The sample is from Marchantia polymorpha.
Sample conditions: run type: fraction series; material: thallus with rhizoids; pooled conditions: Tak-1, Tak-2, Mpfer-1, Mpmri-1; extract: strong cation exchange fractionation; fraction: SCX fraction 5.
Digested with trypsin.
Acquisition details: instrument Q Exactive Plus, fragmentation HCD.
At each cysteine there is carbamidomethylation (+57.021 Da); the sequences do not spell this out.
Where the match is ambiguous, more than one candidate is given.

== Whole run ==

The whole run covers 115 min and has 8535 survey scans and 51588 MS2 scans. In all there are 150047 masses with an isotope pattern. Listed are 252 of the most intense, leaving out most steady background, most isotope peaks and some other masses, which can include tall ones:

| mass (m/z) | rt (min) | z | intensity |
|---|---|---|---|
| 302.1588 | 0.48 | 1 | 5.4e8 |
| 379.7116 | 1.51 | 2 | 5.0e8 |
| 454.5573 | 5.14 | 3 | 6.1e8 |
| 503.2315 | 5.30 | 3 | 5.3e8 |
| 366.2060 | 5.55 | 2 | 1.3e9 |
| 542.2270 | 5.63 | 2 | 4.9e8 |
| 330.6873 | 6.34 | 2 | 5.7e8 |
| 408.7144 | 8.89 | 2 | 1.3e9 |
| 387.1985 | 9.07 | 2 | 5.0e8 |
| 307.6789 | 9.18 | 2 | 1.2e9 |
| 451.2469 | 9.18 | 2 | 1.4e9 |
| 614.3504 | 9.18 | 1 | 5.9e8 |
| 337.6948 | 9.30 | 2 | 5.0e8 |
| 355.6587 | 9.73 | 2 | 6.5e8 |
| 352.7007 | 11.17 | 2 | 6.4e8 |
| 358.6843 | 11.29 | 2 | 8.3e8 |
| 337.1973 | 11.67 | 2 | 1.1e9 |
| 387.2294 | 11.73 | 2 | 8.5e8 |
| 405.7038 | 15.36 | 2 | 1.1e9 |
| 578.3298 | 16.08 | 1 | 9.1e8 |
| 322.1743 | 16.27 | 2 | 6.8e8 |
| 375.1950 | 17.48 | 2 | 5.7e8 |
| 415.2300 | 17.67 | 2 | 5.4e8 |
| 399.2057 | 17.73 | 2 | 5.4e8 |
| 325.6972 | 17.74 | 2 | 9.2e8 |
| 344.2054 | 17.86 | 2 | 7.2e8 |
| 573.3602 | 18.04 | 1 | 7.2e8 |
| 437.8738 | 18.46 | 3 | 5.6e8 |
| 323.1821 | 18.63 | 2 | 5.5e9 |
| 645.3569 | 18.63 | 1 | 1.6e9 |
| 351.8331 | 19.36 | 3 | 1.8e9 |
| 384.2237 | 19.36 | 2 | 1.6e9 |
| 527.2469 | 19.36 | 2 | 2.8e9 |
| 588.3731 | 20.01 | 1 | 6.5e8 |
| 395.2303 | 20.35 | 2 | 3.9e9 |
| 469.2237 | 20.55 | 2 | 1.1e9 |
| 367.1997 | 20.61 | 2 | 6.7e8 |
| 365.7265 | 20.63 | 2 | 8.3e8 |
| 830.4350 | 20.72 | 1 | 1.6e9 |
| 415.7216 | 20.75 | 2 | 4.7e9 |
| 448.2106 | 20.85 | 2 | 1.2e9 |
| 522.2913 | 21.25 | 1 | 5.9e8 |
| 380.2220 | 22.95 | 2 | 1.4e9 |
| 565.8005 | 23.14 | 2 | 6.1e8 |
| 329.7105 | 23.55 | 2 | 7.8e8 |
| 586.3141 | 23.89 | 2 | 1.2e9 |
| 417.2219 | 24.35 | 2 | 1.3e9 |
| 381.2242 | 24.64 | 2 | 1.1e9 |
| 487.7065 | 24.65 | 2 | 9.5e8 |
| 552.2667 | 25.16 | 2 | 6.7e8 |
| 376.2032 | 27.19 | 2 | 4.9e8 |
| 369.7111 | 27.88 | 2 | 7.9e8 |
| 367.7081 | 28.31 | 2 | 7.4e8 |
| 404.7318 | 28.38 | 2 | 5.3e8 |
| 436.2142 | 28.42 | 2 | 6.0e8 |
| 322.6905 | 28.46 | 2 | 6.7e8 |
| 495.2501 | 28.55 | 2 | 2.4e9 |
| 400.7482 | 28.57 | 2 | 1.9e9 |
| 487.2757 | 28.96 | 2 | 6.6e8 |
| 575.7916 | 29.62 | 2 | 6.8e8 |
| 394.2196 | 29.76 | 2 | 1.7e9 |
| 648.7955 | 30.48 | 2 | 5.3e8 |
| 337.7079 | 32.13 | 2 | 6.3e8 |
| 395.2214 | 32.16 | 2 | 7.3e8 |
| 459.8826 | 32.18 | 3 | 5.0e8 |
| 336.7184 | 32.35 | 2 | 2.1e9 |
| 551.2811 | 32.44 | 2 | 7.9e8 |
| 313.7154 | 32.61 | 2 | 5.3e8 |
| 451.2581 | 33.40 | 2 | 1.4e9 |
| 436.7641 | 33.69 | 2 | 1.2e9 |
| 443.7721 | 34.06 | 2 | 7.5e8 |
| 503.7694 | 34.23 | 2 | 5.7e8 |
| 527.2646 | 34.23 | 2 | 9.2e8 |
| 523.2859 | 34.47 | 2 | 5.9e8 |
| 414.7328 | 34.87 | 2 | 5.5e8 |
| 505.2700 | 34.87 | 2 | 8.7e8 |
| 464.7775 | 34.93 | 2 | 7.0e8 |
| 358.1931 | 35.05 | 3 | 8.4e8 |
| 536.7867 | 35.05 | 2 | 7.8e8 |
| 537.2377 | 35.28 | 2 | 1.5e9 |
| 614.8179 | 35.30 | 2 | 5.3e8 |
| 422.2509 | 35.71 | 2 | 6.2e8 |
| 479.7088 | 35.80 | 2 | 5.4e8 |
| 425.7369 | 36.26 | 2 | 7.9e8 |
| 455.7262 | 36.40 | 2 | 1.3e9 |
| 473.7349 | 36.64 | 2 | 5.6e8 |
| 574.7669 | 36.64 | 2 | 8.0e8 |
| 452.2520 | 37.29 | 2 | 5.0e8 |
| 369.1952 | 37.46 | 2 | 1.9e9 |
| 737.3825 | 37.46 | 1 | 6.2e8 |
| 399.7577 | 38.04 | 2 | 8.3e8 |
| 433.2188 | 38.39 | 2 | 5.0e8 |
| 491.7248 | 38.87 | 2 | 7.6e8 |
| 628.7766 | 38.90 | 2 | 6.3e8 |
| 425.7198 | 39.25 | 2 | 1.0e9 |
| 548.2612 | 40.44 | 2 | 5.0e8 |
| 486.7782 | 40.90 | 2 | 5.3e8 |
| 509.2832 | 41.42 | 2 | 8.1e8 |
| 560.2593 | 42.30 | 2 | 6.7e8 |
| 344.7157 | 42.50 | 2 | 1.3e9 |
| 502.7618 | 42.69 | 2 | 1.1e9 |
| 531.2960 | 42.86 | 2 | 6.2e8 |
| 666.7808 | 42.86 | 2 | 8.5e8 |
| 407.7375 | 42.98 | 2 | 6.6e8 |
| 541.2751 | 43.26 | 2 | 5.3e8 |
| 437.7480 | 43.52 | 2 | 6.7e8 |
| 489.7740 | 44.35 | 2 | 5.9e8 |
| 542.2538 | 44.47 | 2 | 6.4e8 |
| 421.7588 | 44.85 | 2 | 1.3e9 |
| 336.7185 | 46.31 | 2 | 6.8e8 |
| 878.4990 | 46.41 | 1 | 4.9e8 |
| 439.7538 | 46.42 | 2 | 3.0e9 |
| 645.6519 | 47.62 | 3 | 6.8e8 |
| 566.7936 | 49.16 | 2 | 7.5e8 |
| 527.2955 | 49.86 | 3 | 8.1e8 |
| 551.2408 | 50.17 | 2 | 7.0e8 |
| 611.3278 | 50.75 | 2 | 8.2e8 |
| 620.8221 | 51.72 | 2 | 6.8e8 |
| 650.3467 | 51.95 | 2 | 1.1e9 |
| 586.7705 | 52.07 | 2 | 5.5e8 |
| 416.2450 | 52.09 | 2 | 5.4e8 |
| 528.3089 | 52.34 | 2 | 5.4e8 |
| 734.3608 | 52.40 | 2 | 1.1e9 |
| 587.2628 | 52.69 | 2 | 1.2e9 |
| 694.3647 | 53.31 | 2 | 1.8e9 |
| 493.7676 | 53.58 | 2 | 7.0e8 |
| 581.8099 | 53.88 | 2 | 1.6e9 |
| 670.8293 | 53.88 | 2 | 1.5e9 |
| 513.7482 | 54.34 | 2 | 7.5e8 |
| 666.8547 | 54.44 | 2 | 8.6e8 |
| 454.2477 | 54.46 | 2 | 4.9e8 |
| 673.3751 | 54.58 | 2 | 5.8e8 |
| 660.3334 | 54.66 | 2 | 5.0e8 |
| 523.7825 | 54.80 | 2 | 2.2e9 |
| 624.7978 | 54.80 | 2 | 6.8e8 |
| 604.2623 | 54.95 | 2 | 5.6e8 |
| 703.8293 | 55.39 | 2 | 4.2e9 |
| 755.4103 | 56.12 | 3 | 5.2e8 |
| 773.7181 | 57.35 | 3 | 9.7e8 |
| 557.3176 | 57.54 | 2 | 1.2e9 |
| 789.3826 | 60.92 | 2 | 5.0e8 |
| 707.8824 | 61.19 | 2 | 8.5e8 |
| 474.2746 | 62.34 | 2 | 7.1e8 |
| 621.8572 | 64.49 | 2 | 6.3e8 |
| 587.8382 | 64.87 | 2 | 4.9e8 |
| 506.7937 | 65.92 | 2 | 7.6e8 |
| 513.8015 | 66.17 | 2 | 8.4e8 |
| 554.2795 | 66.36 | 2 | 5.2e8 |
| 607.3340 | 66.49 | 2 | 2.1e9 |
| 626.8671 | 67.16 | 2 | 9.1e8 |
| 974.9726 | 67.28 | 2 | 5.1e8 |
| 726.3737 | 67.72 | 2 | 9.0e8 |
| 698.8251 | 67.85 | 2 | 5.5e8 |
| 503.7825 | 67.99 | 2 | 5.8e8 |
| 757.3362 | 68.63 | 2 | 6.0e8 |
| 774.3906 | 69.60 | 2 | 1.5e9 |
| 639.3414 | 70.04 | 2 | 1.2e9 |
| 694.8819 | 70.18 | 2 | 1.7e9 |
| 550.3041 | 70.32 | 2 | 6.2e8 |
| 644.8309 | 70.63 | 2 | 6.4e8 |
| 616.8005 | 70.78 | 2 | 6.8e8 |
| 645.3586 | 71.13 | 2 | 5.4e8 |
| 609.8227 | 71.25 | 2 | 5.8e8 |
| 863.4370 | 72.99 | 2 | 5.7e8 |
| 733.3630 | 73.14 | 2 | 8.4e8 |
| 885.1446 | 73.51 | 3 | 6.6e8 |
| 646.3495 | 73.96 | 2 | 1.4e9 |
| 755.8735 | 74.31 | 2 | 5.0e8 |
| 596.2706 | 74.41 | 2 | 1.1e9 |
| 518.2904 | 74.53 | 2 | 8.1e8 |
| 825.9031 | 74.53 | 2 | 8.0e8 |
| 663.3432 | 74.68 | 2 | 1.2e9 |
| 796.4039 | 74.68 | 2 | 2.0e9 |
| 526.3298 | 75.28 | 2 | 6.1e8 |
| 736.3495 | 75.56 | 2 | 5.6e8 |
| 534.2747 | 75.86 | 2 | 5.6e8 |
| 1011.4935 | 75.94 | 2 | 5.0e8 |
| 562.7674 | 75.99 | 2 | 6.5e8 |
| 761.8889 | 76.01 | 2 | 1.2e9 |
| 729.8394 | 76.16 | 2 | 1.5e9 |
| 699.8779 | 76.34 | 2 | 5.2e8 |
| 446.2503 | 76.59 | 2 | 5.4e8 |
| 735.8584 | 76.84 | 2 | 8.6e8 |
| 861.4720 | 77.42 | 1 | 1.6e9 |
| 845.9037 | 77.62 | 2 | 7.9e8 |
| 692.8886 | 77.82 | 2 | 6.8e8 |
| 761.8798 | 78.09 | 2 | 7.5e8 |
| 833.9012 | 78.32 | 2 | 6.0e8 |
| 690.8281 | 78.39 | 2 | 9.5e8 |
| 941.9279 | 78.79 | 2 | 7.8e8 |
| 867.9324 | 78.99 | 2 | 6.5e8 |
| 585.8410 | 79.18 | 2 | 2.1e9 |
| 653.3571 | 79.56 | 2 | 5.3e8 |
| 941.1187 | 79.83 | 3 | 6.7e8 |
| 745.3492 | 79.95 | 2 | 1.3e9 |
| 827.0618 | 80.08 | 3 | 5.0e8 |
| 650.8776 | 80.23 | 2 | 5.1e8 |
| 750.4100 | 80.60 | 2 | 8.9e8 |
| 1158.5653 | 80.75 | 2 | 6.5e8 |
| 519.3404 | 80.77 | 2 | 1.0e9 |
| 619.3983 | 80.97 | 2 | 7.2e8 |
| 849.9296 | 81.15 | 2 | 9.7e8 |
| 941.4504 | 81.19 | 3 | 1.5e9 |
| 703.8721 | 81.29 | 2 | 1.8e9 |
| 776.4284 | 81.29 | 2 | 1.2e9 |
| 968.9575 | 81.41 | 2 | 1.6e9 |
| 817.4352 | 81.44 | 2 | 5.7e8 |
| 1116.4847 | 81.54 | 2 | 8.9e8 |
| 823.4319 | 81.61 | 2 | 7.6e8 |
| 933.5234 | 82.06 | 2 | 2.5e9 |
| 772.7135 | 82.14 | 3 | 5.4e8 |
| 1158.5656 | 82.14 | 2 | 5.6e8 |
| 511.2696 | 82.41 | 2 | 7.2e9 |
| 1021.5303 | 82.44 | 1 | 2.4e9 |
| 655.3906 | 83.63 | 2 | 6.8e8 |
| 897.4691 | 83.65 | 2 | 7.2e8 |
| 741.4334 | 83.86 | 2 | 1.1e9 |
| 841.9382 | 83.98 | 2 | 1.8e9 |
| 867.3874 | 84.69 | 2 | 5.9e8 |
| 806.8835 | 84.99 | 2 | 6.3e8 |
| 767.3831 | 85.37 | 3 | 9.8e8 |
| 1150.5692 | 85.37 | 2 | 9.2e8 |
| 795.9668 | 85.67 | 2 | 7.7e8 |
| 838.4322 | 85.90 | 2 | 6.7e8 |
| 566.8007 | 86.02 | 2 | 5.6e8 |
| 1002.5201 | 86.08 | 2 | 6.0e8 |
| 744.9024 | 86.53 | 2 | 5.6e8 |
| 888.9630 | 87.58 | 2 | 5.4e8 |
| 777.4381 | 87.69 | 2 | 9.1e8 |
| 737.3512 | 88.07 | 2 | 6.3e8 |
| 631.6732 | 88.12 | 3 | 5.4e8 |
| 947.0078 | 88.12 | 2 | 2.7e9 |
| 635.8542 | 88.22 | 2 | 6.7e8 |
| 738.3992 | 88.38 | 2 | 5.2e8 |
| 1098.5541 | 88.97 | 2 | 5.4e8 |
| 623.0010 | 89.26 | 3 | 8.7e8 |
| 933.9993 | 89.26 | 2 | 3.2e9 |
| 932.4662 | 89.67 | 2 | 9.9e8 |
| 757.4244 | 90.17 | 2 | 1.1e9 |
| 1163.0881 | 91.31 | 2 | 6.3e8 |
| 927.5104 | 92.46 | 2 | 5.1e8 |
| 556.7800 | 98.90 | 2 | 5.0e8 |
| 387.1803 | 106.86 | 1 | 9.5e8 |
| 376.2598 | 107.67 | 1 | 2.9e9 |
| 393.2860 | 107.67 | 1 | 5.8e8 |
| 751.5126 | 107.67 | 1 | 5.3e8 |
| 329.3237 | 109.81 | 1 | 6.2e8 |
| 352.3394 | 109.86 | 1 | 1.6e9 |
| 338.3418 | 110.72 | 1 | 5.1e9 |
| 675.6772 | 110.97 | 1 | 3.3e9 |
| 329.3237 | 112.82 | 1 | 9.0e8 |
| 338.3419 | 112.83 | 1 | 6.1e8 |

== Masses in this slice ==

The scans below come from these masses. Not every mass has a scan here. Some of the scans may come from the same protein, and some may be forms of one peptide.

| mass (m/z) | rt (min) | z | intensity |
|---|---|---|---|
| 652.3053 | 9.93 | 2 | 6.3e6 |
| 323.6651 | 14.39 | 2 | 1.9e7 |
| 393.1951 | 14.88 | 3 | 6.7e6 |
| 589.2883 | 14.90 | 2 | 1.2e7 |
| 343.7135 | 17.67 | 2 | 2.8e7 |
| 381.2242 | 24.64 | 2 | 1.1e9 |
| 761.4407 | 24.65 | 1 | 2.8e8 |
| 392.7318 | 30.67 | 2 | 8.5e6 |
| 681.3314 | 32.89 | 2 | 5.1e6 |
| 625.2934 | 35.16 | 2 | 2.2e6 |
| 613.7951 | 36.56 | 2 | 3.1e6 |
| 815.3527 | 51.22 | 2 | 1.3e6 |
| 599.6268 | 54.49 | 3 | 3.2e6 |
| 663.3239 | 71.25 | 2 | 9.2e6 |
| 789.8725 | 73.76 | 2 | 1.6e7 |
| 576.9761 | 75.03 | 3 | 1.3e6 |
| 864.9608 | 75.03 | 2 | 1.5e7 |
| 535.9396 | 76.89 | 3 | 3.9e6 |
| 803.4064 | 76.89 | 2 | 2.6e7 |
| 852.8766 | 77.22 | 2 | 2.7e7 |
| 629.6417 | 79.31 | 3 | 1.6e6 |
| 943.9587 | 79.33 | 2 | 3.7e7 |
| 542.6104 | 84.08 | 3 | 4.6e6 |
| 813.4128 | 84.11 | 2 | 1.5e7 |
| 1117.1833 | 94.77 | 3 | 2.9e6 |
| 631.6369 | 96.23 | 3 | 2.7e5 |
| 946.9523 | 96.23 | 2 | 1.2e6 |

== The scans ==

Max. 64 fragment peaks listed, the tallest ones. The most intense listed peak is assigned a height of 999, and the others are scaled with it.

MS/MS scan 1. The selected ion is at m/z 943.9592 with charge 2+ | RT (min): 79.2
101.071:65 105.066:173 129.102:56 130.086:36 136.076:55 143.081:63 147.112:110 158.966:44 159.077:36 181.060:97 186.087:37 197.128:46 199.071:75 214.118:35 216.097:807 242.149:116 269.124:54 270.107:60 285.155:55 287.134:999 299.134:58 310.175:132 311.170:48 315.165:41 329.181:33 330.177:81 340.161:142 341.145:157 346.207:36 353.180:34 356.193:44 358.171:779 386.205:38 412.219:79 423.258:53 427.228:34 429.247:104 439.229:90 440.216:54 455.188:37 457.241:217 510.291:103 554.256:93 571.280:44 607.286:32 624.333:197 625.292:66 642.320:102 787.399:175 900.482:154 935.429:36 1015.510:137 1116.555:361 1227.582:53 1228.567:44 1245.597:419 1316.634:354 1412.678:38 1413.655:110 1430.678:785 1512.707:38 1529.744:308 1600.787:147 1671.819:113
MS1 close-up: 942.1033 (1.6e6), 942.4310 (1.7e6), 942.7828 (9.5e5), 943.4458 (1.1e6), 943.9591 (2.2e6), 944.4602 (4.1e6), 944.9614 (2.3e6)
Peptide: SQAAVNAETDLYNSLYK [confident, 99%]
Protein: Spherulation-specific family 4 (AXG93_1864s1480, A0A176WPH7)
Identified fragments: b3 (287.13); b2 (216.10); y12 (1430.68); b4 (358.17); y10 (1245.60); y9 (1116.56); y11 (1316.63); y13 (1529.74); b5 (457.24); y5 (624.33); y6 (787.40); b4-NH3 (341.15); y7 (900.48); y14 (1600.79); b4-H2O (340.16); y8 (1015.51); y2 (310.18); int AAV (242.15); y15 (1671.82); y1 (147.11); y12-NH3 (1413.66); a5 (429.25); y4 (510.29); b7 (642.32); b6-NH3 (554.26); b5-H2O (439.23); a4 (330.18); b2-NH3 (199.07); b7-NH3 (625.29); immonium Q (101.07); int AA (143.08); b3-NH3 (270.11); y1-H2O (129.10); int AVN (285.16); immonium Y (136.08); b5-NH3 (440.22); b3-H2O (269.12); y3 (423.26); y10-H2O (1227.58); b6 (571.28); y10-NH3 (1228.57); int AAVN (356.19); int NSL (315.17); y13-NH3 (1512.71); y12-H2O (1412.68); int NA (186.09); y1-NH3 (130.09); int VN (214.12)

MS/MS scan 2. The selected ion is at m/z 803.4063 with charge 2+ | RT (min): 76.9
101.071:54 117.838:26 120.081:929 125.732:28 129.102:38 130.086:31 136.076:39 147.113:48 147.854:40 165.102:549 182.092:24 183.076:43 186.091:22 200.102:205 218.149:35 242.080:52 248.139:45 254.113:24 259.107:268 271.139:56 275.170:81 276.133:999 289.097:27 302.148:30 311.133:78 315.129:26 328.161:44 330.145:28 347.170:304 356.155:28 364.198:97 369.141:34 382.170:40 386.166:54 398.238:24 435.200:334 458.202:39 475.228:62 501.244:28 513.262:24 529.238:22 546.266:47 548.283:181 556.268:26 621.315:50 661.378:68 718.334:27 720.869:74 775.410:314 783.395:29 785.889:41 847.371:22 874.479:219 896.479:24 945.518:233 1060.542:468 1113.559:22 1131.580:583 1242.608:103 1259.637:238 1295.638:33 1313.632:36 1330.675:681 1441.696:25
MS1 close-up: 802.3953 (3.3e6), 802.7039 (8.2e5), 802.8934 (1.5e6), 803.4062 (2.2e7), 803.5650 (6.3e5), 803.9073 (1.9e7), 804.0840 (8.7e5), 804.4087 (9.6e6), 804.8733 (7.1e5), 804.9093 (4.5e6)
Peptide: FQAQADAVNLICGAK [confident, 99%]
Protein: 26S proteasome non-ATPase regulatory subunit 4 homolog (Mp_5g18070, A0AAF6BJK2)
Identified fragments: b2 (276.13); immonium F (120.08); y13 (1330.68); y11 (1131.58); y10 (1060.54); y4 (435.20); y7 (775.41); b3 (347.17); b2-NH3 (259.11); y12 (1259.64); y9 (945.52); y8 (874.48); int QA (200.10); y5 (548.28); y12-NH3 (1242.61); y3 (275.17); y14-H2O²⁺ (720.87); b4 (475.23); int AQA (271.14); immonium Q (101.07); int AQAD (386.17); y12-H2O²⁺ (621.32); y1 (147.11); b5 (546.27); a2 (248.14); int QAQ (328.16); b4-NH3 (458.20); y1-H2O (129.10); b12-H2O (1313.63); y2 (218.15); y1-NH3 (130.09); b3-NH3 (330.15); int NLIC (501.24); int CGA (289.10); int QAD (315.13); b14-H2O (1441.70); int AVNL (398.24); y11-H2O (1113.56); b5-NH3 (529.24)

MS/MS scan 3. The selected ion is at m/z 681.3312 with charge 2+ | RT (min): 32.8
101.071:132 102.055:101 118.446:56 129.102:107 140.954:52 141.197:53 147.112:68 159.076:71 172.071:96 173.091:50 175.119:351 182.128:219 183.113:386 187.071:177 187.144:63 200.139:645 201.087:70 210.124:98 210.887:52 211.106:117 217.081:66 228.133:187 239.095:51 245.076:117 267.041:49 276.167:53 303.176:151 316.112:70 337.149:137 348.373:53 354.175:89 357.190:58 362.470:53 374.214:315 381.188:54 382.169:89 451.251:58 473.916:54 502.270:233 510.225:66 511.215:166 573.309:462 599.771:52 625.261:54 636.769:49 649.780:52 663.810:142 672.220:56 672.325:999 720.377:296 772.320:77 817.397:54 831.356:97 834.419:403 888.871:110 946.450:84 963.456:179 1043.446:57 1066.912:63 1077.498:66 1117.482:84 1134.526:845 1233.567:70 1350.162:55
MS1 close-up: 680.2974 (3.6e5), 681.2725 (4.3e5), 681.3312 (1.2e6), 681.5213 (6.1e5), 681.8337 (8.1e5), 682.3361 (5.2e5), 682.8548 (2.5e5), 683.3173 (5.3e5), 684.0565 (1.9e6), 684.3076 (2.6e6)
Peptide: QVGNENFAQAQR [confident, 99%]
Protein: Uncharacterized protein (AXG93_1913s1170, A0A176WKY0)
Identified fragments: p-H2O²⁺ (672.33); y10 (1134.53); a2 (200.14); y5 (573.31); y7 (834.42); y1 (175.12); y3 (374.21); y6 (720.38); y4 (502.27); b2 (228.13); y8 (963.46); b5-NH3 (511.22); y2 (303.18); a1 (101.07); b2-NH3 (211.11); immonium E (102.06); b2-H2O (210.12); int GN (172.07); b4-NH3 (382.17); b7-NH3 (772.32); y9 (1077.50); b5-H2O (510.23); y3-NH3 (357.19); b4-H2O (381.19); y7-NH3 (817.40); b6-NH3 (625.26)

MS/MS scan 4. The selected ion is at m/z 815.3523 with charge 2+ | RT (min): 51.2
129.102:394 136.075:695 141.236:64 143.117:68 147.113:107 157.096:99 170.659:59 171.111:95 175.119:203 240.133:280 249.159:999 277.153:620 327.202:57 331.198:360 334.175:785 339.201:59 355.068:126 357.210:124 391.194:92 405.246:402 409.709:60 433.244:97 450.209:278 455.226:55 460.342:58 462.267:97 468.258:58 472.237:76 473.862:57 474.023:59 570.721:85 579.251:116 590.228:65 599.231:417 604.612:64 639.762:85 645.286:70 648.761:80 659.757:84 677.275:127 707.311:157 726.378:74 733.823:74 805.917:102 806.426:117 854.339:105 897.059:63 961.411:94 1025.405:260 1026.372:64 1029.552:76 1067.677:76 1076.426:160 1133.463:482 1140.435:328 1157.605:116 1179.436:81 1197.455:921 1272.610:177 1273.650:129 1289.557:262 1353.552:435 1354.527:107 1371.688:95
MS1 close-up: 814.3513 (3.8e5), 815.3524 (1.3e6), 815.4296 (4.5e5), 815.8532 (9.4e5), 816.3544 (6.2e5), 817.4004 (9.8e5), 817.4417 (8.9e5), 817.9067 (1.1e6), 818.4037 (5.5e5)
Peptide: no reliable match

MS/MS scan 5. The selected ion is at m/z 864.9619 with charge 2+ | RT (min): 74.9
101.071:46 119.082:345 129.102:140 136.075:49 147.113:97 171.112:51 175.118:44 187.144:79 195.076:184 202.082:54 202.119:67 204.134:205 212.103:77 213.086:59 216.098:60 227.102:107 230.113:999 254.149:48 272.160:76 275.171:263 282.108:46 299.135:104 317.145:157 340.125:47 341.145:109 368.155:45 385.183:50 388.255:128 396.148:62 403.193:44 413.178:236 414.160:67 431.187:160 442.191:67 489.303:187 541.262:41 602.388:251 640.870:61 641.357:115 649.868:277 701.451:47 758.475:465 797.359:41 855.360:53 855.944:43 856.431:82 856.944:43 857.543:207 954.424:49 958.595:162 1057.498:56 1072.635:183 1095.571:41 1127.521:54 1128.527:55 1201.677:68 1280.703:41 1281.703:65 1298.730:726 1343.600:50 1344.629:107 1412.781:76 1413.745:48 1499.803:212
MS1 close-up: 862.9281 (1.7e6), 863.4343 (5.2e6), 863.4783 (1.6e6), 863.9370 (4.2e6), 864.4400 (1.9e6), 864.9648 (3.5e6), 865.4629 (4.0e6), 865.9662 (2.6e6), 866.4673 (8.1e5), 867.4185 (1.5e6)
Peptide: TQSNPENTVGVLTLAGK [confident, 99%]
Protein: 26S proteasome non-ATPase regulatory subunit 4 homolog (Mp_5g18070, A0AAF6BJK2)
Identified fragments: b2 (230.11); y13 (1298.73); y8 (758.48); y13²⁺ (649.87); y3 (275.17); y6 (602.39); b4-H2O (413.18); y15 (1499.80); y9 (857.54); y2 (204.13); y5 (489.30); y11 (1072.64); y10 (958.60); b4 (431.19); b3 (317.15); y1-H2O (129.10); y4 (388.26); y13-NH3²⁺ (641.36); int NPE (341.15); int PE (227.10); b3-H2O (299.14); y1 (147.11); b2-H2O (212.10); y14 (1412.78); y12 (1201.68); a2 (202.12); int PENT (442.19); b4-NH3 (414.16); y13-NH3 (1281.70); int QS (216.10); b2-NH3 (213.09); b11 M+1 (1128.53); b11 (1127.52); int SN (202.08); b9-NH3 (954.42); y7 (701.45); immonium Q (101.07); a4 (403.19); int PENTV (541.26)

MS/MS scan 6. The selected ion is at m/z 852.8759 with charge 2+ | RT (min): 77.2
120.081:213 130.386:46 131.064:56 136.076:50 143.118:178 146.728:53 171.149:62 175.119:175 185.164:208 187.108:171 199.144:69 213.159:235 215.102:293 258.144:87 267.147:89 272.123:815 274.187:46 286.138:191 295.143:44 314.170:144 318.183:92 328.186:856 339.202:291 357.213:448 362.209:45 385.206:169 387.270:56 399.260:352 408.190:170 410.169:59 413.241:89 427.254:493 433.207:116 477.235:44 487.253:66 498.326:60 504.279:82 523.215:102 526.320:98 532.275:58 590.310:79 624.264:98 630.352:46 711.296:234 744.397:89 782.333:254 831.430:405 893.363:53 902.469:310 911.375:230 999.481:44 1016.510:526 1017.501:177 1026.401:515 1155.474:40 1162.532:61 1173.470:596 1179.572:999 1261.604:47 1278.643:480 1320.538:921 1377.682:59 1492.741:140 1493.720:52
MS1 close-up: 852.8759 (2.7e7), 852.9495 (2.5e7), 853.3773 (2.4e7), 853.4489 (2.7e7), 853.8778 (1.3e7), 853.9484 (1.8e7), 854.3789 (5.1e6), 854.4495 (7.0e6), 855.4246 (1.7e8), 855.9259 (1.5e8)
Peptide: VDGIFFDEASTDCTK [confident, 99%]
Protein: Spherulation-specific family 4 (AXG93_1864s1480, A0A176WPH7)
Identified fragments: y11 (1320.54); b3 (272.12); y10 (1173.47); y9 (1026.40); a4 (357.21); b2 (215.10); y7 (782.33); y6 (711.30); y8 (911.38); immonium F (120.08); int DGI (286.14); a2 (187.11); y3 (408.19); b4 (385.21); int DGIF (433.21); y4 (523.22); y5 (624.26); int GIF (318.18); a5 (504.28); int FFD (410.17); b5 (532.28); y8-H2O (893.36)
Looks chimeric with: VLDVVYNASNNELVR [z=2] - y1 (175.12); b2 (213.16); y2 (274.19); b3 (328.19); y3 (387.27); b4 (427.25); b5 (526.32); y5 (630.35); y6 (744.40); y7 (831.43); y8 (902.47); y9 (1016.51); y10 (1179.57); y11 (1278.64); y13 (1492.74)

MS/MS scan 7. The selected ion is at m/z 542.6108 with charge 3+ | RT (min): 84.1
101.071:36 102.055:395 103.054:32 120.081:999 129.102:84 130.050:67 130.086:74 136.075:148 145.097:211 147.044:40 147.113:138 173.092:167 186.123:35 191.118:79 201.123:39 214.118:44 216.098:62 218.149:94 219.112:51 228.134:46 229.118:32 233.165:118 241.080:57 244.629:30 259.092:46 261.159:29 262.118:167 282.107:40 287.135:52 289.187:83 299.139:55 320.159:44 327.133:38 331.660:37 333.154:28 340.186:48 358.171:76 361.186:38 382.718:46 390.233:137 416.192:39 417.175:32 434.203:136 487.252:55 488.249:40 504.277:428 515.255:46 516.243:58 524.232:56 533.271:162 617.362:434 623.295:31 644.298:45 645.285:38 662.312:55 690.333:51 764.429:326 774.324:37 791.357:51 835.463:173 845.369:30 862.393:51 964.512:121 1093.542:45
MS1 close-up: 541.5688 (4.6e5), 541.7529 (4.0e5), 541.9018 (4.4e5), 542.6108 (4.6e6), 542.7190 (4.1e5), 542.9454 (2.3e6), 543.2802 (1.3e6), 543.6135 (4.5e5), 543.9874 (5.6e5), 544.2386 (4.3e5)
Peptide: TAFNVEEAFINTAAK [confident, 99%]
Protein: Rab2/RabB-family small GTPase (Mp_6g16450, A0AAF6BSQ5)
Identified fragments: immonium F (120.08); y6 (617.36); y5 (504.28); immonium E (102.06); y7 (764.43); y3²⁺ (145.10); y8 (835.46); b2 (173.09); int FN (262.12); b5 (533.27); y1 (147.11); y4 (390.23); b4 (434.20); y9 (964.51); int FI-CO (233.17); y2 (218.15); y1-H2O (129.10); y3 (289.19); int AF-CO (191.12); int NTAA (358.17); y1-NH3 (130.09); int NT (216.10); b5-NH3 (516.24); int EE-H2O (241.08); y5-NH3 (487.25); b6 (662.31); int NTA (287.14); b8 (862.39); b7 (791.36); int AF (219.11); int EE (259.09); int IN (228.13); y7²⁺ (382.72); b6-H2O (644.30); y10 (1093.54); b3 (320.16); int NV (214.12); b4-H2O (416.19); y2-NH3 (201.12); b6-NH3 (645.29); int FNV (361.19); b7-NH3 (774.32); int NV-CO (186.12); int VE (229.12); b4-NH3 (417.18); b8-NH3 (845.37); int FI (261.16); int AFN (333.15)

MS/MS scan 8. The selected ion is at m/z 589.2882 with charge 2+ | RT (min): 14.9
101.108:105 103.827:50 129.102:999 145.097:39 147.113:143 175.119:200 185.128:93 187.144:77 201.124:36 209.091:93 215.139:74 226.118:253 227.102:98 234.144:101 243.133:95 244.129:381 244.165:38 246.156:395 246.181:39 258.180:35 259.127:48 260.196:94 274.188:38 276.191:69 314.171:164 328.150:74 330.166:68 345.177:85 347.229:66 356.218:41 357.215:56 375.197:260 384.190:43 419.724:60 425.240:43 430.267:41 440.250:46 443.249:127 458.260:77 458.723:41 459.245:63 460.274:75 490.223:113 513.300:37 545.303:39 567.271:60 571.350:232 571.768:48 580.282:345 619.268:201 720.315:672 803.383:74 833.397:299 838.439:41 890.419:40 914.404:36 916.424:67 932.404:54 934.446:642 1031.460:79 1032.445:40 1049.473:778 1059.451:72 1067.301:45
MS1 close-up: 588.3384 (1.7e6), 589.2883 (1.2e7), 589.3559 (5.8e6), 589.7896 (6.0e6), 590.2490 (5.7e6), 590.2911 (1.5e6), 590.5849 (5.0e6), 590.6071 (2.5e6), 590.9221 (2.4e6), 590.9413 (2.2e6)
Peptide: KDTLTEDEAR [confident, 99%]
Protein: non-specific serine/threonine protein kinase (AXG93_2490s1550, A0A176W5Q7)
Identified fragments: y9 (1049.47); y6 (720.32); y8 (934.45); y2 (246.16); b2 (244.13); p-H2O²⁺ (580.28); y7 (833.40); y3 (375.20); b2-H2O (226.12); y5 (619.27); y1 (175.12); y4 (490.22); a1 (101.11); b2-NH3 (227.10); b3 (345.18); y9-H2O (1031.46); b4 (458.26); int TL-CO (187.14); int TL (215.14); b3-NH3 (328.15); b7 (803.38); int DTL (330.17); b4-H2O (440.25); y8-H2O²⁺ (458.72); a4 (430.27); y9-NH3 (1032.45); b8-H2O (914.40)

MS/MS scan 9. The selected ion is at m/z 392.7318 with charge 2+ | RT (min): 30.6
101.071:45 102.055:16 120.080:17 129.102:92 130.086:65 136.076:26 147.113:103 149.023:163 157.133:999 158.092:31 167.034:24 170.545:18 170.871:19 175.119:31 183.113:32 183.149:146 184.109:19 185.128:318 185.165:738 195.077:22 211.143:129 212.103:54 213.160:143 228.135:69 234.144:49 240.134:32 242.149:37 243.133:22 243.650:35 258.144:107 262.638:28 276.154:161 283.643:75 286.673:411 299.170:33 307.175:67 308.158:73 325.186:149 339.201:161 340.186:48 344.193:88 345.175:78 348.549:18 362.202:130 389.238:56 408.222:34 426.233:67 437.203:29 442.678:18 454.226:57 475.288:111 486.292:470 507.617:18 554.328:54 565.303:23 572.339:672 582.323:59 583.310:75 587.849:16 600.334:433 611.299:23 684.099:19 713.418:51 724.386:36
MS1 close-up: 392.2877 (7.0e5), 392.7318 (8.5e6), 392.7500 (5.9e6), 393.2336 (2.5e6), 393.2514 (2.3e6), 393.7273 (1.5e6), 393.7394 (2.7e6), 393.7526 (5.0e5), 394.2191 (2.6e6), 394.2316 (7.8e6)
Peptide: ALNPIEK [confident, 99%]
Protein: Uncharacterized protein (AXG93_1913s1170, A0A176WKY0)
Identified fragments: a2 (157.13); y4 (486.29); y5 (600.33); b2 (185.13); y2 (276.15); int LNP (325.19); y2-H2O (258.14); y1 (147.11); y1-H2O (129.10); y5-NH3 (583.31); y1-NH3 (130.09); y5-H2O (582.32); int NPIE (454.23); y3 (389.24); y6 (713.42); int PIE (340.19); y4²⁺ (243.65); b3 (299.17); immonium E (102.06)

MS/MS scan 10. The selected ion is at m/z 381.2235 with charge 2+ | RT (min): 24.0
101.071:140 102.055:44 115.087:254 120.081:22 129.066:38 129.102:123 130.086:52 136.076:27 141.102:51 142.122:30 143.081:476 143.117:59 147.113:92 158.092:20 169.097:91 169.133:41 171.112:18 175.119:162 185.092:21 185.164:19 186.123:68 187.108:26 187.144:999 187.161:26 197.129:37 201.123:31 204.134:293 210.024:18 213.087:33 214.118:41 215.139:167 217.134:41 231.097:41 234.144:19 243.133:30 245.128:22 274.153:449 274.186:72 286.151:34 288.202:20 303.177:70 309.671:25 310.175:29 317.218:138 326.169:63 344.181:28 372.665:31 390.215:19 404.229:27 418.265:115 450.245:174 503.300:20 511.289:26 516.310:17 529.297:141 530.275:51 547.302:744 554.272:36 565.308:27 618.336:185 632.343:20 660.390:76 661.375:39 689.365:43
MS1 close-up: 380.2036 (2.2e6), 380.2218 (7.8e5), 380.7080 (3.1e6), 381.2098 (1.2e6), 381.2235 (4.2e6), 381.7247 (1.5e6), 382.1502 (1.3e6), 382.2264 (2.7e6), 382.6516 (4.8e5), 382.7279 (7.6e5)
Peptide: TLETIGK [confident, 99%]
Protein: 26S proteasome non-ATPase regulatory subunit 4 homolog (Mp_5g18070, A0AAF6BJK2)
Identified fragments: a2 (187.14); y5 (547.30); y2 (204.13); b2 (215.14); y5-H2O (529.30); y3 (317.22); y1-H2O (129.10); y4 (418.27); y1 (147.11); y6 (660.39); y2-H2O (186.12); b3-H2O (326.17); int IG-CO (143.12); y1-NH3 (130.09); immonium E (102.06); int ET (231.10); b2-H2O (197.13); int ET-H2O (213.09); y4-NH3²⁺ (201.12); int LE (243.13); b3 (344.18); y2-NH3 (187.11); int IG (171.11)

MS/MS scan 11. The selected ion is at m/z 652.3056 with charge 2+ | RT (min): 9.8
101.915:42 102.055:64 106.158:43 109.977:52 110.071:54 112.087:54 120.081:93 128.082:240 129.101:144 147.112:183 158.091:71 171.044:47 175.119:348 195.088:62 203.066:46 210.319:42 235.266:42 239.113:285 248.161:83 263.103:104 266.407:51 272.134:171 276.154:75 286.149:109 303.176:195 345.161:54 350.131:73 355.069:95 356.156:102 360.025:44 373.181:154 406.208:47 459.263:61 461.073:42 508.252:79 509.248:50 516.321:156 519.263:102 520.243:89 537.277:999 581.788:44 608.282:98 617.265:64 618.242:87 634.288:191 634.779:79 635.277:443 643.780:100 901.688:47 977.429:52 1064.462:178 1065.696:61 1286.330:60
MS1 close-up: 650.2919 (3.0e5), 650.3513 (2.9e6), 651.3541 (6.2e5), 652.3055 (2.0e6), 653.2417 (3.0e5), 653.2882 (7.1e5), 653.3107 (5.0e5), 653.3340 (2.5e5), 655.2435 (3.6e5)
Peptide: none found

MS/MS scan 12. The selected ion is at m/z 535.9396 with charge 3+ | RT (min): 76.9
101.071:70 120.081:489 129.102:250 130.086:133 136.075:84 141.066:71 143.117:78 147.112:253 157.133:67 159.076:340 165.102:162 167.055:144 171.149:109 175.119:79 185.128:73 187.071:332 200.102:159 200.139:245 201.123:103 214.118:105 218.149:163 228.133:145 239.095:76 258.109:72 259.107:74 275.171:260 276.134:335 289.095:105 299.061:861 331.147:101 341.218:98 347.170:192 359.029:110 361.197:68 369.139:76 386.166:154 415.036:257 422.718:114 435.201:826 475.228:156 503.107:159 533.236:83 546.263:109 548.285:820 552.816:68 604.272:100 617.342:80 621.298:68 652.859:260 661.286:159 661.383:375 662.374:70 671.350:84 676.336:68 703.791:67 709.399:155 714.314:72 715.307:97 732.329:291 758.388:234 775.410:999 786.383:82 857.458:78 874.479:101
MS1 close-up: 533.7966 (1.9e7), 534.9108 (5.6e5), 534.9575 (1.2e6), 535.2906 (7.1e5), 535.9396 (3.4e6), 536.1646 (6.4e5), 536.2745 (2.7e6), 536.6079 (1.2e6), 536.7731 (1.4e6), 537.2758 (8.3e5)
The same neutral mass as scan 2, at another charge and at about the same time. Shared peaks include that scan's b5, y1, y2, y3, y4, y5, y7 and y8.
Peptide: FQAQADAVNLICGAK [confident, 99%]
Protein: 26S proteasome non-ATPase regulatory subunit 4 homolog (Mp_5g18070, A0AAF6BJK2)
Identified fragments: y7 (775.41); y4 (435.20); y5 (548.29); immonium F (120.08); int AD-CO (159.08); b2 (276.13); int AD (187.07); b7 (732.33); y3 (275.17); y1 (147.11); y1-H2O (129.10); y2-H2O (200.14); y7-NH3 (758.39); b3 (347.17); y2 (218.15); b6 (661.29); int QA (200.10); b4 (475.23); int AQAD (386.17); int NL (228.13); y1-NH3 (130.09); b5 (546.26); int VN (214.12); int CGA (289.10); y2-NH3 (201.12); y8 (874.48); int NLI (341.22); b7-NH3 (715.31); y8-NH3 (857.46); b2-NH3 (259.11); int ADA (258.11); b7-H2O (714.31); immonium Q (101.07)

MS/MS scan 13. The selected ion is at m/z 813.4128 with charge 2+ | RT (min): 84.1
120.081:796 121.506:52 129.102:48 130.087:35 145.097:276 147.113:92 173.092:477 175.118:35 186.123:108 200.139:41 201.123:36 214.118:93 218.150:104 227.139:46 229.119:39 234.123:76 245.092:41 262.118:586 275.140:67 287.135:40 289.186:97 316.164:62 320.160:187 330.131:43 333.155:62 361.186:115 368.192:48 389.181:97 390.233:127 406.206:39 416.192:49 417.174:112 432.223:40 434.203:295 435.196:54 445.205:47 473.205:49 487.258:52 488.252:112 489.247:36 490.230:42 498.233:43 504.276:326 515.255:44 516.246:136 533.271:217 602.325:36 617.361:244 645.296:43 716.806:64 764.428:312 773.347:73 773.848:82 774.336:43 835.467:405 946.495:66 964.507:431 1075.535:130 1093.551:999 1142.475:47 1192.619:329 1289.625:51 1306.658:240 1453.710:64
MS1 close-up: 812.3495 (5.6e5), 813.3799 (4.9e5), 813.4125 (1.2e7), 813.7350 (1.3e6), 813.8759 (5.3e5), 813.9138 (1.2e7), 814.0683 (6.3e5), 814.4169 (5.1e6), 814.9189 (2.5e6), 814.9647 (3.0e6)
The same neutral mass as scan 7, in a different charge state and at about the same time. Shared peaks include scan 7's y3, y4, y5, y6, y7, y8, y9 and y10.
Peptide: TAFNVEEAFINTAAK [confident, 99%]
Protein: Rab2/RabB-family small GTPase (Mp_6g16450, A0AAF6BSQ5)
Identified fragments: y10 (1093.55); immonium F (120.08); int FN (262.12); b2 (173.09); y9 (964.51); y8 (835.47); y11 (1192.62); y5 (504.28); y7 (764.43); b4 (434.20); a2 (145.10); y6 (617.36); y12 (1306.66); b5 (533.27); b3 (320.16); b5-NH3 (516.25); y10-H2O (1075.54); y4 (390.23); int FNV (361.19); b4-NH3 (417.17); int NV-CO (186.12); y2 (218.15); y3 (289.19); int NV (214.12); y1 (147.11); int FN-CO (234.12); b7-H2O (773.35); y9-H2O (946.50); int AFN (333.16); y12-NH3 (1289.63); b4-H2O (416.19); y1-H2O (129.10); b5-H2O (515.26); int EEA (330.13); b7-NH3 (774.34); int FNVE (490.23); y2-H2O (200.14); int AFNV (432.22); int NTA (287.14); int VE (229.12); a4 (406.21); y2-NH3 (201.12); y1-NH3 (130.09)

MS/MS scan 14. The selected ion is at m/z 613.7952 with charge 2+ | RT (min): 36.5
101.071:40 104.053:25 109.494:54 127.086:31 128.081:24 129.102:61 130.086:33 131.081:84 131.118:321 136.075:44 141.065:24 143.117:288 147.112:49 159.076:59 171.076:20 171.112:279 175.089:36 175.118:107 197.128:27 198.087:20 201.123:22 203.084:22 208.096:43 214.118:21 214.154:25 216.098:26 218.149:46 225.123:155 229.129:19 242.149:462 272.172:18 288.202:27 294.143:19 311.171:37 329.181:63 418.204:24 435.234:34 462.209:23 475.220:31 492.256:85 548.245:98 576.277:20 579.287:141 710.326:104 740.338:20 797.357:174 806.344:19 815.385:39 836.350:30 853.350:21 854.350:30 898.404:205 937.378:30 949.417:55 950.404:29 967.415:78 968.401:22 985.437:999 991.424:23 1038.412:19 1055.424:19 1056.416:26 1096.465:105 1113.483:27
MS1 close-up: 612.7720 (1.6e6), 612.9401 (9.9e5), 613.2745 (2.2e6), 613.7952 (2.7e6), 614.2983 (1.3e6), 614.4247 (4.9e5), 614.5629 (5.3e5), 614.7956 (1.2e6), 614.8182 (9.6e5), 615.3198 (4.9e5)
Peptide: LQSTSMSGPYR [confident, 99%]
Protein: non-specific serine/threonine protein kinase (AXG93_2490s1550, A0A176W5Q7)
Identified fragments: y9 (985.44); b2 (242.15); y8 (898.40); y7 (797.36); b2-NH3 (225.12); y5 (579.29); y1 (175.12); y10-NH3 (1096.47); y6 (710.33); y10-H2O²⁺ (548.25); y4 (492.26); b3 (329.18); immonium Y (136.08); immonium Q (101.07); b3-H2O (311.17); y3 (435.23); int QS (216.10); immonium M (104.05); a2 (214.15); y3-NH3 (418.20); int QS-H2O (198.09)

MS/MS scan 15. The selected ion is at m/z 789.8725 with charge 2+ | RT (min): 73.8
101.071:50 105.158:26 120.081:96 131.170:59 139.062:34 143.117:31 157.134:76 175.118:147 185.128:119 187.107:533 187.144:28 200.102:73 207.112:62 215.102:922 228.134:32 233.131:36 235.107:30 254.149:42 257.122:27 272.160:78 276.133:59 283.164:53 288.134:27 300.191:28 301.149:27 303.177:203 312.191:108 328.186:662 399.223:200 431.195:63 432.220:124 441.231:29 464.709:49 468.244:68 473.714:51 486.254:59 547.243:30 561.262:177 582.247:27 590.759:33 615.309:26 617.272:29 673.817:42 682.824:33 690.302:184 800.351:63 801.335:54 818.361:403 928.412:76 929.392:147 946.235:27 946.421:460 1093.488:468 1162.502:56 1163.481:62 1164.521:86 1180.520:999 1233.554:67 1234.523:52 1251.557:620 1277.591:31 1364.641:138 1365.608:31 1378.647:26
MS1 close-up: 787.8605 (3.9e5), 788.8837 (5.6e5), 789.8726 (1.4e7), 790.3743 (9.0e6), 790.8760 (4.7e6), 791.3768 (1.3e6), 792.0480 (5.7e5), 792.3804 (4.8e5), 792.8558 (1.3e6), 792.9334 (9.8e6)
Peptide: DVLASFQQEEEQR [confident, 99%]
Protein: 26S proteasome non-ATPase regulatory subunit 4 homolog (Mp_5g18070, A0AAF6BJK2)
Identified fragments: y9 (1180.52); b2 (215.10); b3 (328.19); y10 (1251.56); a2 (187.11); y8 (1093.49); y7 (946.42); y6 (818.36); y2 (303.18); b4 (399.22); y5 (690.30); y4 (561.26); y1 (175.12); y7-NH3 (929.39); y11 (1364.64); y3 (432.22); int LA (185.13); immonium F (120.08); int LAS (272.16); int LA-CO (157.13); y7-H2O (928.41); b5-H2O (468.24); y10-H2O (1233.55); y6-H2O (800.35); int SF-CO (207.11); b5 (486.25); int FQ (276.13); y9-H2O (1162.50); y6-NH3 (801.34); y10-NH3 (1234.52); y7²⁺ (473.71); immonium Q (101.07); y7-H2O²⁺ (464.71); y11-H2O²⁺ (673.82); int LAS-H2O (254.15); y9²⁺ (590.76); y11²⁺ (682.82); int SF (235.11); y8²⁺ (547.24); y10-H2O²⁺ (617.27); a3 (300.19); int QQ (257.12); y9-NH3²⁺ (582.25); b6-H2O (615.31)

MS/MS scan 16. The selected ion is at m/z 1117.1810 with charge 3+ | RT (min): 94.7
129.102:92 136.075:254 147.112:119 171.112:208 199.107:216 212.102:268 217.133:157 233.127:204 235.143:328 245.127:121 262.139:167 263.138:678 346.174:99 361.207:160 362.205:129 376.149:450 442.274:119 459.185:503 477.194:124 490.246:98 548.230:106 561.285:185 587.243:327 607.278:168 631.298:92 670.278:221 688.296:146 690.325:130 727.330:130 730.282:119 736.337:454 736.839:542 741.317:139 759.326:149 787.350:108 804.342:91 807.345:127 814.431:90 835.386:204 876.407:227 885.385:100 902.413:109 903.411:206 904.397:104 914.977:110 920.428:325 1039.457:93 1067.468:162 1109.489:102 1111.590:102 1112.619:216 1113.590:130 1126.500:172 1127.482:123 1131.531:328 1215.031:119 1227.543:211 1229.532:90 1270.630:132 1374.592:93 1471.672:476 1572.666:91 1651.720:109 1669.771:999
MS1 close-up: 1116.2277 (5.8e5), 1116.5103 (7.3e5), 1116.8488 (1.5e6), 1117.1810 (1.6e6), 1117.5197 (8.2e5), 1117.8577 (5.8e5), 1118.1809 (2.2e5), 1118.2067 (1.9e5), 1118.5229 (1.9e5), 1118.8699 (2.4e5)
Peptide: VYVTNDDLPNPYDTAPTPFTSYWEAEVDK at M+2 [fairly confident, 95%]; else VYVTNDDLPN(deam)PYDTAPTPFTSYWEAEVDK at M+1 [doubtful, 5%]
Protein: Spherulation-specific family 4 (AXG93_1864s1480, A0A176WPH7)
Identified fragments for the first candidate: y14 (1669.77); b2 (263.14); y12²⁺ M+1 (736.84); y12 (1471.67); y12²⁺ (736.34); int PYD (376.15); a2 (235.14); b10 (1131.53); int PNPYD (587.24); b8 (920.43); int PN (212.10); immonium Y (136.08); y7 (876.41); int PT (199.11); y10 (1227.54); int PT-CO (171.11); b8-NH3 (903.41); y14²⁺ (835.39); y5 (561.29); y9 (1126.50); y2 (262.14); y3 (361.21); y12-H2O²⁺ (727.33); y6 (690.33); b3 (362.21); b7 (807.35); int PYDT (477.19); b2-H2O (245.13); y1 (147.11); b8-H2O (902.41); int PYDTA (548.23); y9-NH3 (1109.49); int TPF (346.17); y4 (490.25); y8 (1039.46); y1-H2O (129.10)

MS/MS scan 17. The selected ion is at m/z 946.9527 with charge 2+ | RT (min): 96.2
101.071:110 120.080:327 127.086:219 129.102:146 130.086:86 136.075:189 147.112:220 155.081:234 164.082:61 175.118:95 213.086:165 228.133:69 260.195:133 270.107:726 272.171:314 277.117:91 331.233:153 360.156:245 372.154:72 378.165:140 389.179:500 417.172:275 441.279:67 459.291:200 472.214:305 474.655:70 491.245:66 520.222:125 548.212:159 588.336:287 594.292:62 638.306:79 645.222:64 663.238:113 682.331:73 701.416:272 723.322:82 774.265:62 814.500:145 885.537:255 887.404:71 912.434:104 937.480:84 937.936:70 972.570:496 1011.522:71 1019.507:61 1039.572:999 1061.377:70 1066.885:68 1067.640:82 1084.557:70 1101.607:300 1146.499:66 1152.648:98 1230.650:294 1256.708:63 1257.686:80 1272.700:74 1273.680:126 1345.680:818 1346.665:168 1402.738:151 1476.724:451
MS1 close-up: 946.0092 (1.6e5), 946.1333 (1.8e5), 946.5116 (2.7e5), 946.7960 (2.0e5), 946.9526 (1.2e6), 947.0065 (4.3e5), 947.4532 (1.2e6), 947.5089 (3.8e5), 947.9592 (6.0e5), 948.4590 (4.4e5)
Peptide: GPDFMDEESALLEQALK [confident, 99%]
Protein: 26S proteasome non-ATPase regulatory subunit 4 homolog (Mp_5g18070, A0AAF6BJK2)
Identified fragments: y12 (1345.68); b3 (270.11); a4 (389.18); y9 (972.57); y13 (1476.72); immonium F (120.08); y10 (1101.61); y11 (1230.65); y5 (588.34); b4 (417.17); y6 (701.42); y8 (885.54); int PDF (360.16); b2 (155.08); y1 (147.11); a2 (127.09); y4 (459.29); int PD (213.09); b5 (548.21); y3 (331.23); y1-H2O (129.10); y7 (814.50); y2 (260.20); a5 (520.22); b6 (663.24); immonium Q (101.07); y1-NH3 (130.09); b10-H2O (1061.38); p-H2O²⁺ (937.94); y4-H2O (441.28)

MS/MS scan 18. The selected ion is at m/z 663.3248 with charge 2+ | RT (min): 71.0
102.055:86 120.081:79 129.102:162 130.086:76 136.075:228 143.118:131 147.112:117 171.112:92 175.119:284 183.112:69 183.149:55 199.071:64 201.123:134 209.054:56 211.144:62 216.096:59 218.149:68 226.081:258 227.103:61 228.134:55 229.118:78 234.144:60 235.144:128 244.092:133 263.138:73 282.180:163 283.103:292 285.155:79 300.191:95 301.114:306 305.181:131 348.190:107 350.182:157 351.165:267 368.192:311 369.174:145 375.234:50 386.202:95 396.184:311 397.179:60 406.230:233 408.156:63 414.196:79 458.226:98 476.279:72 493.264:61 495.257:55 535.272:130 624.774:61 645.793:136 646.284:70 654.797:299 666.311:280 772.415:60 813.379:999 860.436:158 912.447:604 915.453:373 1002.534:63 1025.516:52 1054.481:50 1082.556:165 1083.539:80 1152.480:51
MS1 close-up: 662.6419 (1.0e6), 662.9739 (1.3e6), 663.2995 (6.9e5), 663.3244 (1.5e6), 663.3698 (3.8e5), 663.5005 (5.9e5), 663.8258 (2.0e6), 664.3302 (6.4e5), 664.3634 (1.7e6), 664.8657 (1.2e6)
Peptide: ENGLVFMETSAK [confident, 99%]
Protein: Rab2/RabB-family small GTPase (Mp_6g16450, A0AAF6BSQ5)
Identified fragments: y7 (813.38); y8 (912.45); b4-H2O (396.18); b3 (301.11); b3-H2O (283.10); y6 (666.31); b2-H2O (226.08); y4 (406.23); y10 (1082.56); y1-H2O (129.10); y2-NH3 (201.12); b2 (244.09); int GL-CO (143.12); y3 (305.18); y5 (535.27); y1 (147.11); a4 (386.20); int GL (171.11); a1 (102.06); b4 (414.20); int NGL (285.16); immonium F (120.08); y1-NH3 (130.09); y2 (218.15); int FME (408.16); a2 (216.10); b5-H2O (495.26)

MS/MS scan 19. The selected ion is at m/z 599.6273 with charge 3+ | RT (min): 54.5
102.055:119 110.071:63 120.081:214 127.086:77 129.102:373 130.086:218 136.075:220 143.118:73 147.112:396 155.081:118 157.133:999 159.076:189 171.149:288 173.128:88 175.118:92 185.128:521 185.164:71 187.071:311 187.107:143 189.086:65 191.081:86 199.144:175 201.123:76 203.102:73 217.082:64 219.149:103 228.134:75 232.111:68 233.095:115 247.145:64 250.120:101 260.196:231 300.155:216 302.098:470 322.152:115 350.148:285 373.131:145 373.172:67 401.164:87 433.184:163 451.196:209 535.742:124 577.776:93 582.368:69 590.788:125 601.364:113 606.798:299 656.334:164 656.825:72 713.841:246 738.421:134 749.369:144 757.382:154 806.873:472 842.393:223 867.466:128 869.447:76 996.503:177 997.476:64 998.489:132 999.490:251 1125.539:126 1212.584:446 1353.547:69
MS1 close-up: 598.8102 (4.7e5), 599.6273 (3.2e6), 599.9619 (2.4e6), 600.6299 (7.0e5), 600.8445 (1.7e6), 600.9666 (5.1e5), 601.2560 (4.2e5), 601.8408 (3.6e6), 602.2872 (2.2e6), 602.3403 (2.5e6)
Peptide: LADADVSEEEHNNLLK [confident, 99%]
Protein: a variant or close relative of non-specific serine/threonine protein kinase (AXG93_2490s1550, A0A176W5Q7)
Identified fragments: a2 (157.13); b2 (185.13); y14²⁺ (806.87); int DAD (302.10); y10 (1212.58); y1 (147.11); y1-H2O (129.10); int AD (187.07); y10²⁺ (606.80); y12²⁺ (713.84); y2 (260.20); y15²⁺ (842.39); y1-NH3 (130.09); b3 (300.16); int AD-CO (159.08); y8 (996.50); y11²⁺ (656.33); y13²⁺ (749.37); int VS (187.11); y6 (738.42); y7 (867.47); y9 (1125.54); immonium E (102.06); y5 (601.36); int DADV (401.16); int NL (228.13); int ADVS (373.17); int SE-CO (189.09); int SE (217.08); immonium H (110.07)

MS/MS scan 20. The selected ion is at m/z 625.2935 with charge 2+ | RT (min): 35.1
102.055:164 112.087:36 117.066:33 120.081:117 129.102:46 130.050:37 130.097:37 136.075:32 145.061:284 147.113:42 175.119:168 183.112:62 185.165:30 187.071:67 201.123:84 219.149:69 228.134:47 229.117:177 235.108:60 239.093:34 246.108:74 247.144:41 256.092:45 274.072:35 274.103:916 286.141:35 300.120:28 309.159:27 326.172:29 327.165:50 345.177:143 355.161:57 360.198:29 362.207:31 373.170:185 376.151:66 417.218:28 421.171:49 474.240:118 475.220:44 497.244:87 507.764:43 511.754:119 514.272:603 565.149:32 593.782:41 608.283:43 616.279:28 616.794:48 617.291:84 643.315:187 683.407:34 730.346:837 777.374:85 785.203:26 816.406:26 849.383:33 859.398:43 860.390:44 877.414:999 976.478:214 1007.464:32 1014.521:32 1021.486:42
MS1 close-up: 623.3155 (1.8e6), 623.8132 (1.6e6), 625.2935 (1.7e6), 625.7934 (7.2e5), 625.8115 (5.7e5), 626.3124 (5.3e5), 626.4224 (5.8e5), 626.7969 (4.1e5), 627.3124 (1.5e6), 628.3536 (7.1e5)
Peptide: SGEVFSEPNQR [confident, 99%]
Protein: Hexosyltransferase (AXG93_4012s1080, A0A176VJN7)
Identified fragments: y7 (877.41); b3 (274.10); y6 (730.35); y4 (514.27); b2 (145.06); y8 (976.48); y5 (643.32); b4 (373.17); int EV (229.12); y1 (175.12); immonium E (102.06); a4 (345.18); immonium F (120.08); y4-NH3 (497.24); int EV-CO (201.12); a3 (246.11); int VF-CO (219.15); int GE (187.07); int FS (235.11); b4-H2O (355.16); b3-H2O (256.09); y7-NH3 (860.39); y7-H2O (859.40); int VF (247.14); immonium R-NH3 (112.09); int GEV (286.14); a2 (117.07); y3 (417.22)

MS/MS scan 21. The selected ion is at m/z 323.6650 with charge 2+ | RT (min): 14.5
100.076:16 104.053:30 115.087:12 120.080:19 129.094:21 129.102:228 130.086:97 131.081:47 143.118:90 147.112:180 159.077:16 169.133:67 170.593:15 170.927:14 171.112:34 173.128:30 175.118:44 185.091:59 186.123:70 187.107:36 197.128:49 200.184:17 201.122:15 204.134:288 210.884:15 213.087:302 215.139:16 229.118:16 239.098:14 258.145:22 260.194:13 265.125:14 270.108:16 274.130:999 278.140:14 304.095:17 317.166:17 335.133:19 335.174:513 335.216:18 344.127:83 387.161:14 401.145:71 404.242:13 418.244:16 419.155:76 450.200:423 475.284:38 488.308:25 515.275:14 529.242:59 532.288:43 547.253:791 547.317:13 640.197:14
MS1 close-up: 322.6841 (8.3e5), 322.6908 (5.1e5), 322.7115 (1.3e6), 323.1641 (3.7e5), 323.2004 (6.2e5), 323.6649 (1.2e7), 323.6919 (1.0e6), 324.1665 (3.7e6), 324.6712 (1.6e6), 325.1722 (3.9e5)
Peptide: none found

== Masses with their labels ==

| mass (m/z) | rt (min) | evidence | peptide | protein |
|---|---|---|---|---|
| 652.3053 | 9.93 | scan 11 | unassigned | - |
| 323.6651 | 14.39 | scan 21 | unassigned | - |
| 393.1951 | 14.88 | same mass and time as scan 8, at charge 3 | KDTLTEDEAR | non-specific serine/threonine protein kinase (A0A176W5Q7) |
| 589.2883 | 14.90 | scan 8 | KDTLTEDEAR | non-specific serine/threonine protein kinase (A0A176W5Q7) |
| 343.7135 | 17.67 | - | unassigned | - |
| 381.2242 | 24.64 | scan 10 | TLETIGK | 26S proteasome non-ATPase regulatory subunit 4 homolog (A0AAF6BJK2) |
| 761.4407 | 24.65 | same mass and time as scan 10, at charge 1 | TLETIGK | 26S proteasome non-ATPase regulatory subunit 4 homolog (A0AAF6BJK2) |
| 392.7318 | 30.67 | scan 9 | ALNPIEK | Uncharacterized protein (A0A176WKY0) |
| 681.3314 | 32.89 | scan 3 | QVGNENFAQAQR | Uncharacterized protein (A0A176WKY0) |
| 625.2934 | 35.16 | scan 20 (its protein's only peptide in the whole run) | SGEVFSEPNQR | Hexosyltransferase (A0A176VJN7) (rests on one peptide) |
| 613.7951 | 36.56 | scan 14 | LQSTSMSGPYR | non-specific serine/threonine protein kinase (A0A176W5Q7) |
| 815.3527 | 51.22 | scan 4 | unassigned | - |
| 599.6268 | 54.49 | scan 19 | LADADVSEEEHNNLLK | a variant or close relative of non-specific serine/threonine protein kinase (A0A176W5Q7) |
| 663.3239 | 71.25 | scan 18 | ENGLVFMETSAK | Rab2/RabB-family small GTPase (A0AAF6BSQ5) |
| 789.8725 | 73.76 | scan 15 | DVLASFQQEEEQR | 26S proteasome non-ATPase regulatory subunit 4 homolog (A0AAF6BJK2) |
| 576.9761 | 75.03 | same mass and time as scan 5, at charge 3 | TQSNPENTVGVLTLAGK | 26S proteasome non-ATPase regulatory subunit 4 homolog (A0AAF6BJK2) |
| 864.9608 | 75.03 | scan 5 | TQSNPENTVGVLTLAGK | 26S proteasome non-ATPase regulatory subunit 4 homolog (A0AAF6BJK2) |
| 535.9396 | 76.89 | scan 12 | FQAQADAVNLICGAK | 26S proteasome non-ATPase regulatory subunit 4 homolog (A0AAF6BJK2) |
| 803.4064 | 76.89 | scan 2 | FQAQADAVNLICGAK | 26S proteasome non-ATPase regulatory subunit 4 homolog (A0AAF6BJK2) |
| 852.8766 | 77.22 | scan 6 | VDGIFFDEASTDCTK | Spherulation-specific family 4 (A0A176WPH7) |
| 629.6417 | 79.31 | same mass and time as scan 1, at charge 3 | SQAAVNAETDLYNSLYK | Spherulation-specific family 4 (A0A176WPH7) |
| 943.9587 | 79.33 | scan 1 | SQAAVNAETDLYNSLYK | Spherulation-specific family 4 (A0A176WPH7) |
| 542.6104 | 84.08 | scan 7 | TAFNVEEAFINTAAK | Rab2/RabB-family small GTPase (A0AAF6BSQ5) |
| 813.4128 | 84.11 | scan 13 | TAFNVEEAFINTAAK | Rab2/RabB-family small GTPase (A0AAF6BSQ5) |
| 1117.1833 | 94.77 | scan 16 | VYVTNDDLPNPYDTAPTPFTSYWEAEVDK at M+2 | Spherulation-specific family 4 (A0A176WPH7) |
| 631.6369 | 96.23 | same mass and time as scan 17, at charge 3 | GPDFMDEESALLEQALK | 26S proteasome non-ATPase regulatory subunit 4 homolog (A0AAF6BJK2) |
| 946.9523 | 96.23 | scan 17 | GPDFMDEESALLEQALK | 26S proteasome non-ATPase regulatory subunit 4 homolog (A0AAF6BJK2) |

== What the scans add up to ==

- Scans 1, 6 and 16: 3 peptides of Spherulation-specific family 4 (AXG93_1864s1480, A0A176WPH7). These scans cover residues 113-144 and 247-275 of its 280 residues.
- Scans 2, 5, 10, 12, 15 and 17: 5 peptides of 26S proteasome non-ATPase regulatory subunit 4 homolog (Mp_5g18070, A0AAF6BJK2). These scans cover residues 26-57, 124-130, 294-310 and 395-407 of its 420 residues.
- Scans 3 and 9: 2 peptides of Uncharacterized protein (AXG93_1913s1170, A0A176WKY0). These scans cover residues 205-216 and 276-282 of its 357 residues.
- Scans 7, 13 and 18: 2 peptides of Rab2/RabB-family small GTPase (Mp_6g16450, A0AAF6BSQ5). These scans cover residues 140-166 of its 213 residues.
- Scans 8, 14 and 19: 3 peptides of non-specific serine/threonine protein kinase (AXG93_2490s1550, A0A176W5Q7) or of its close relatives.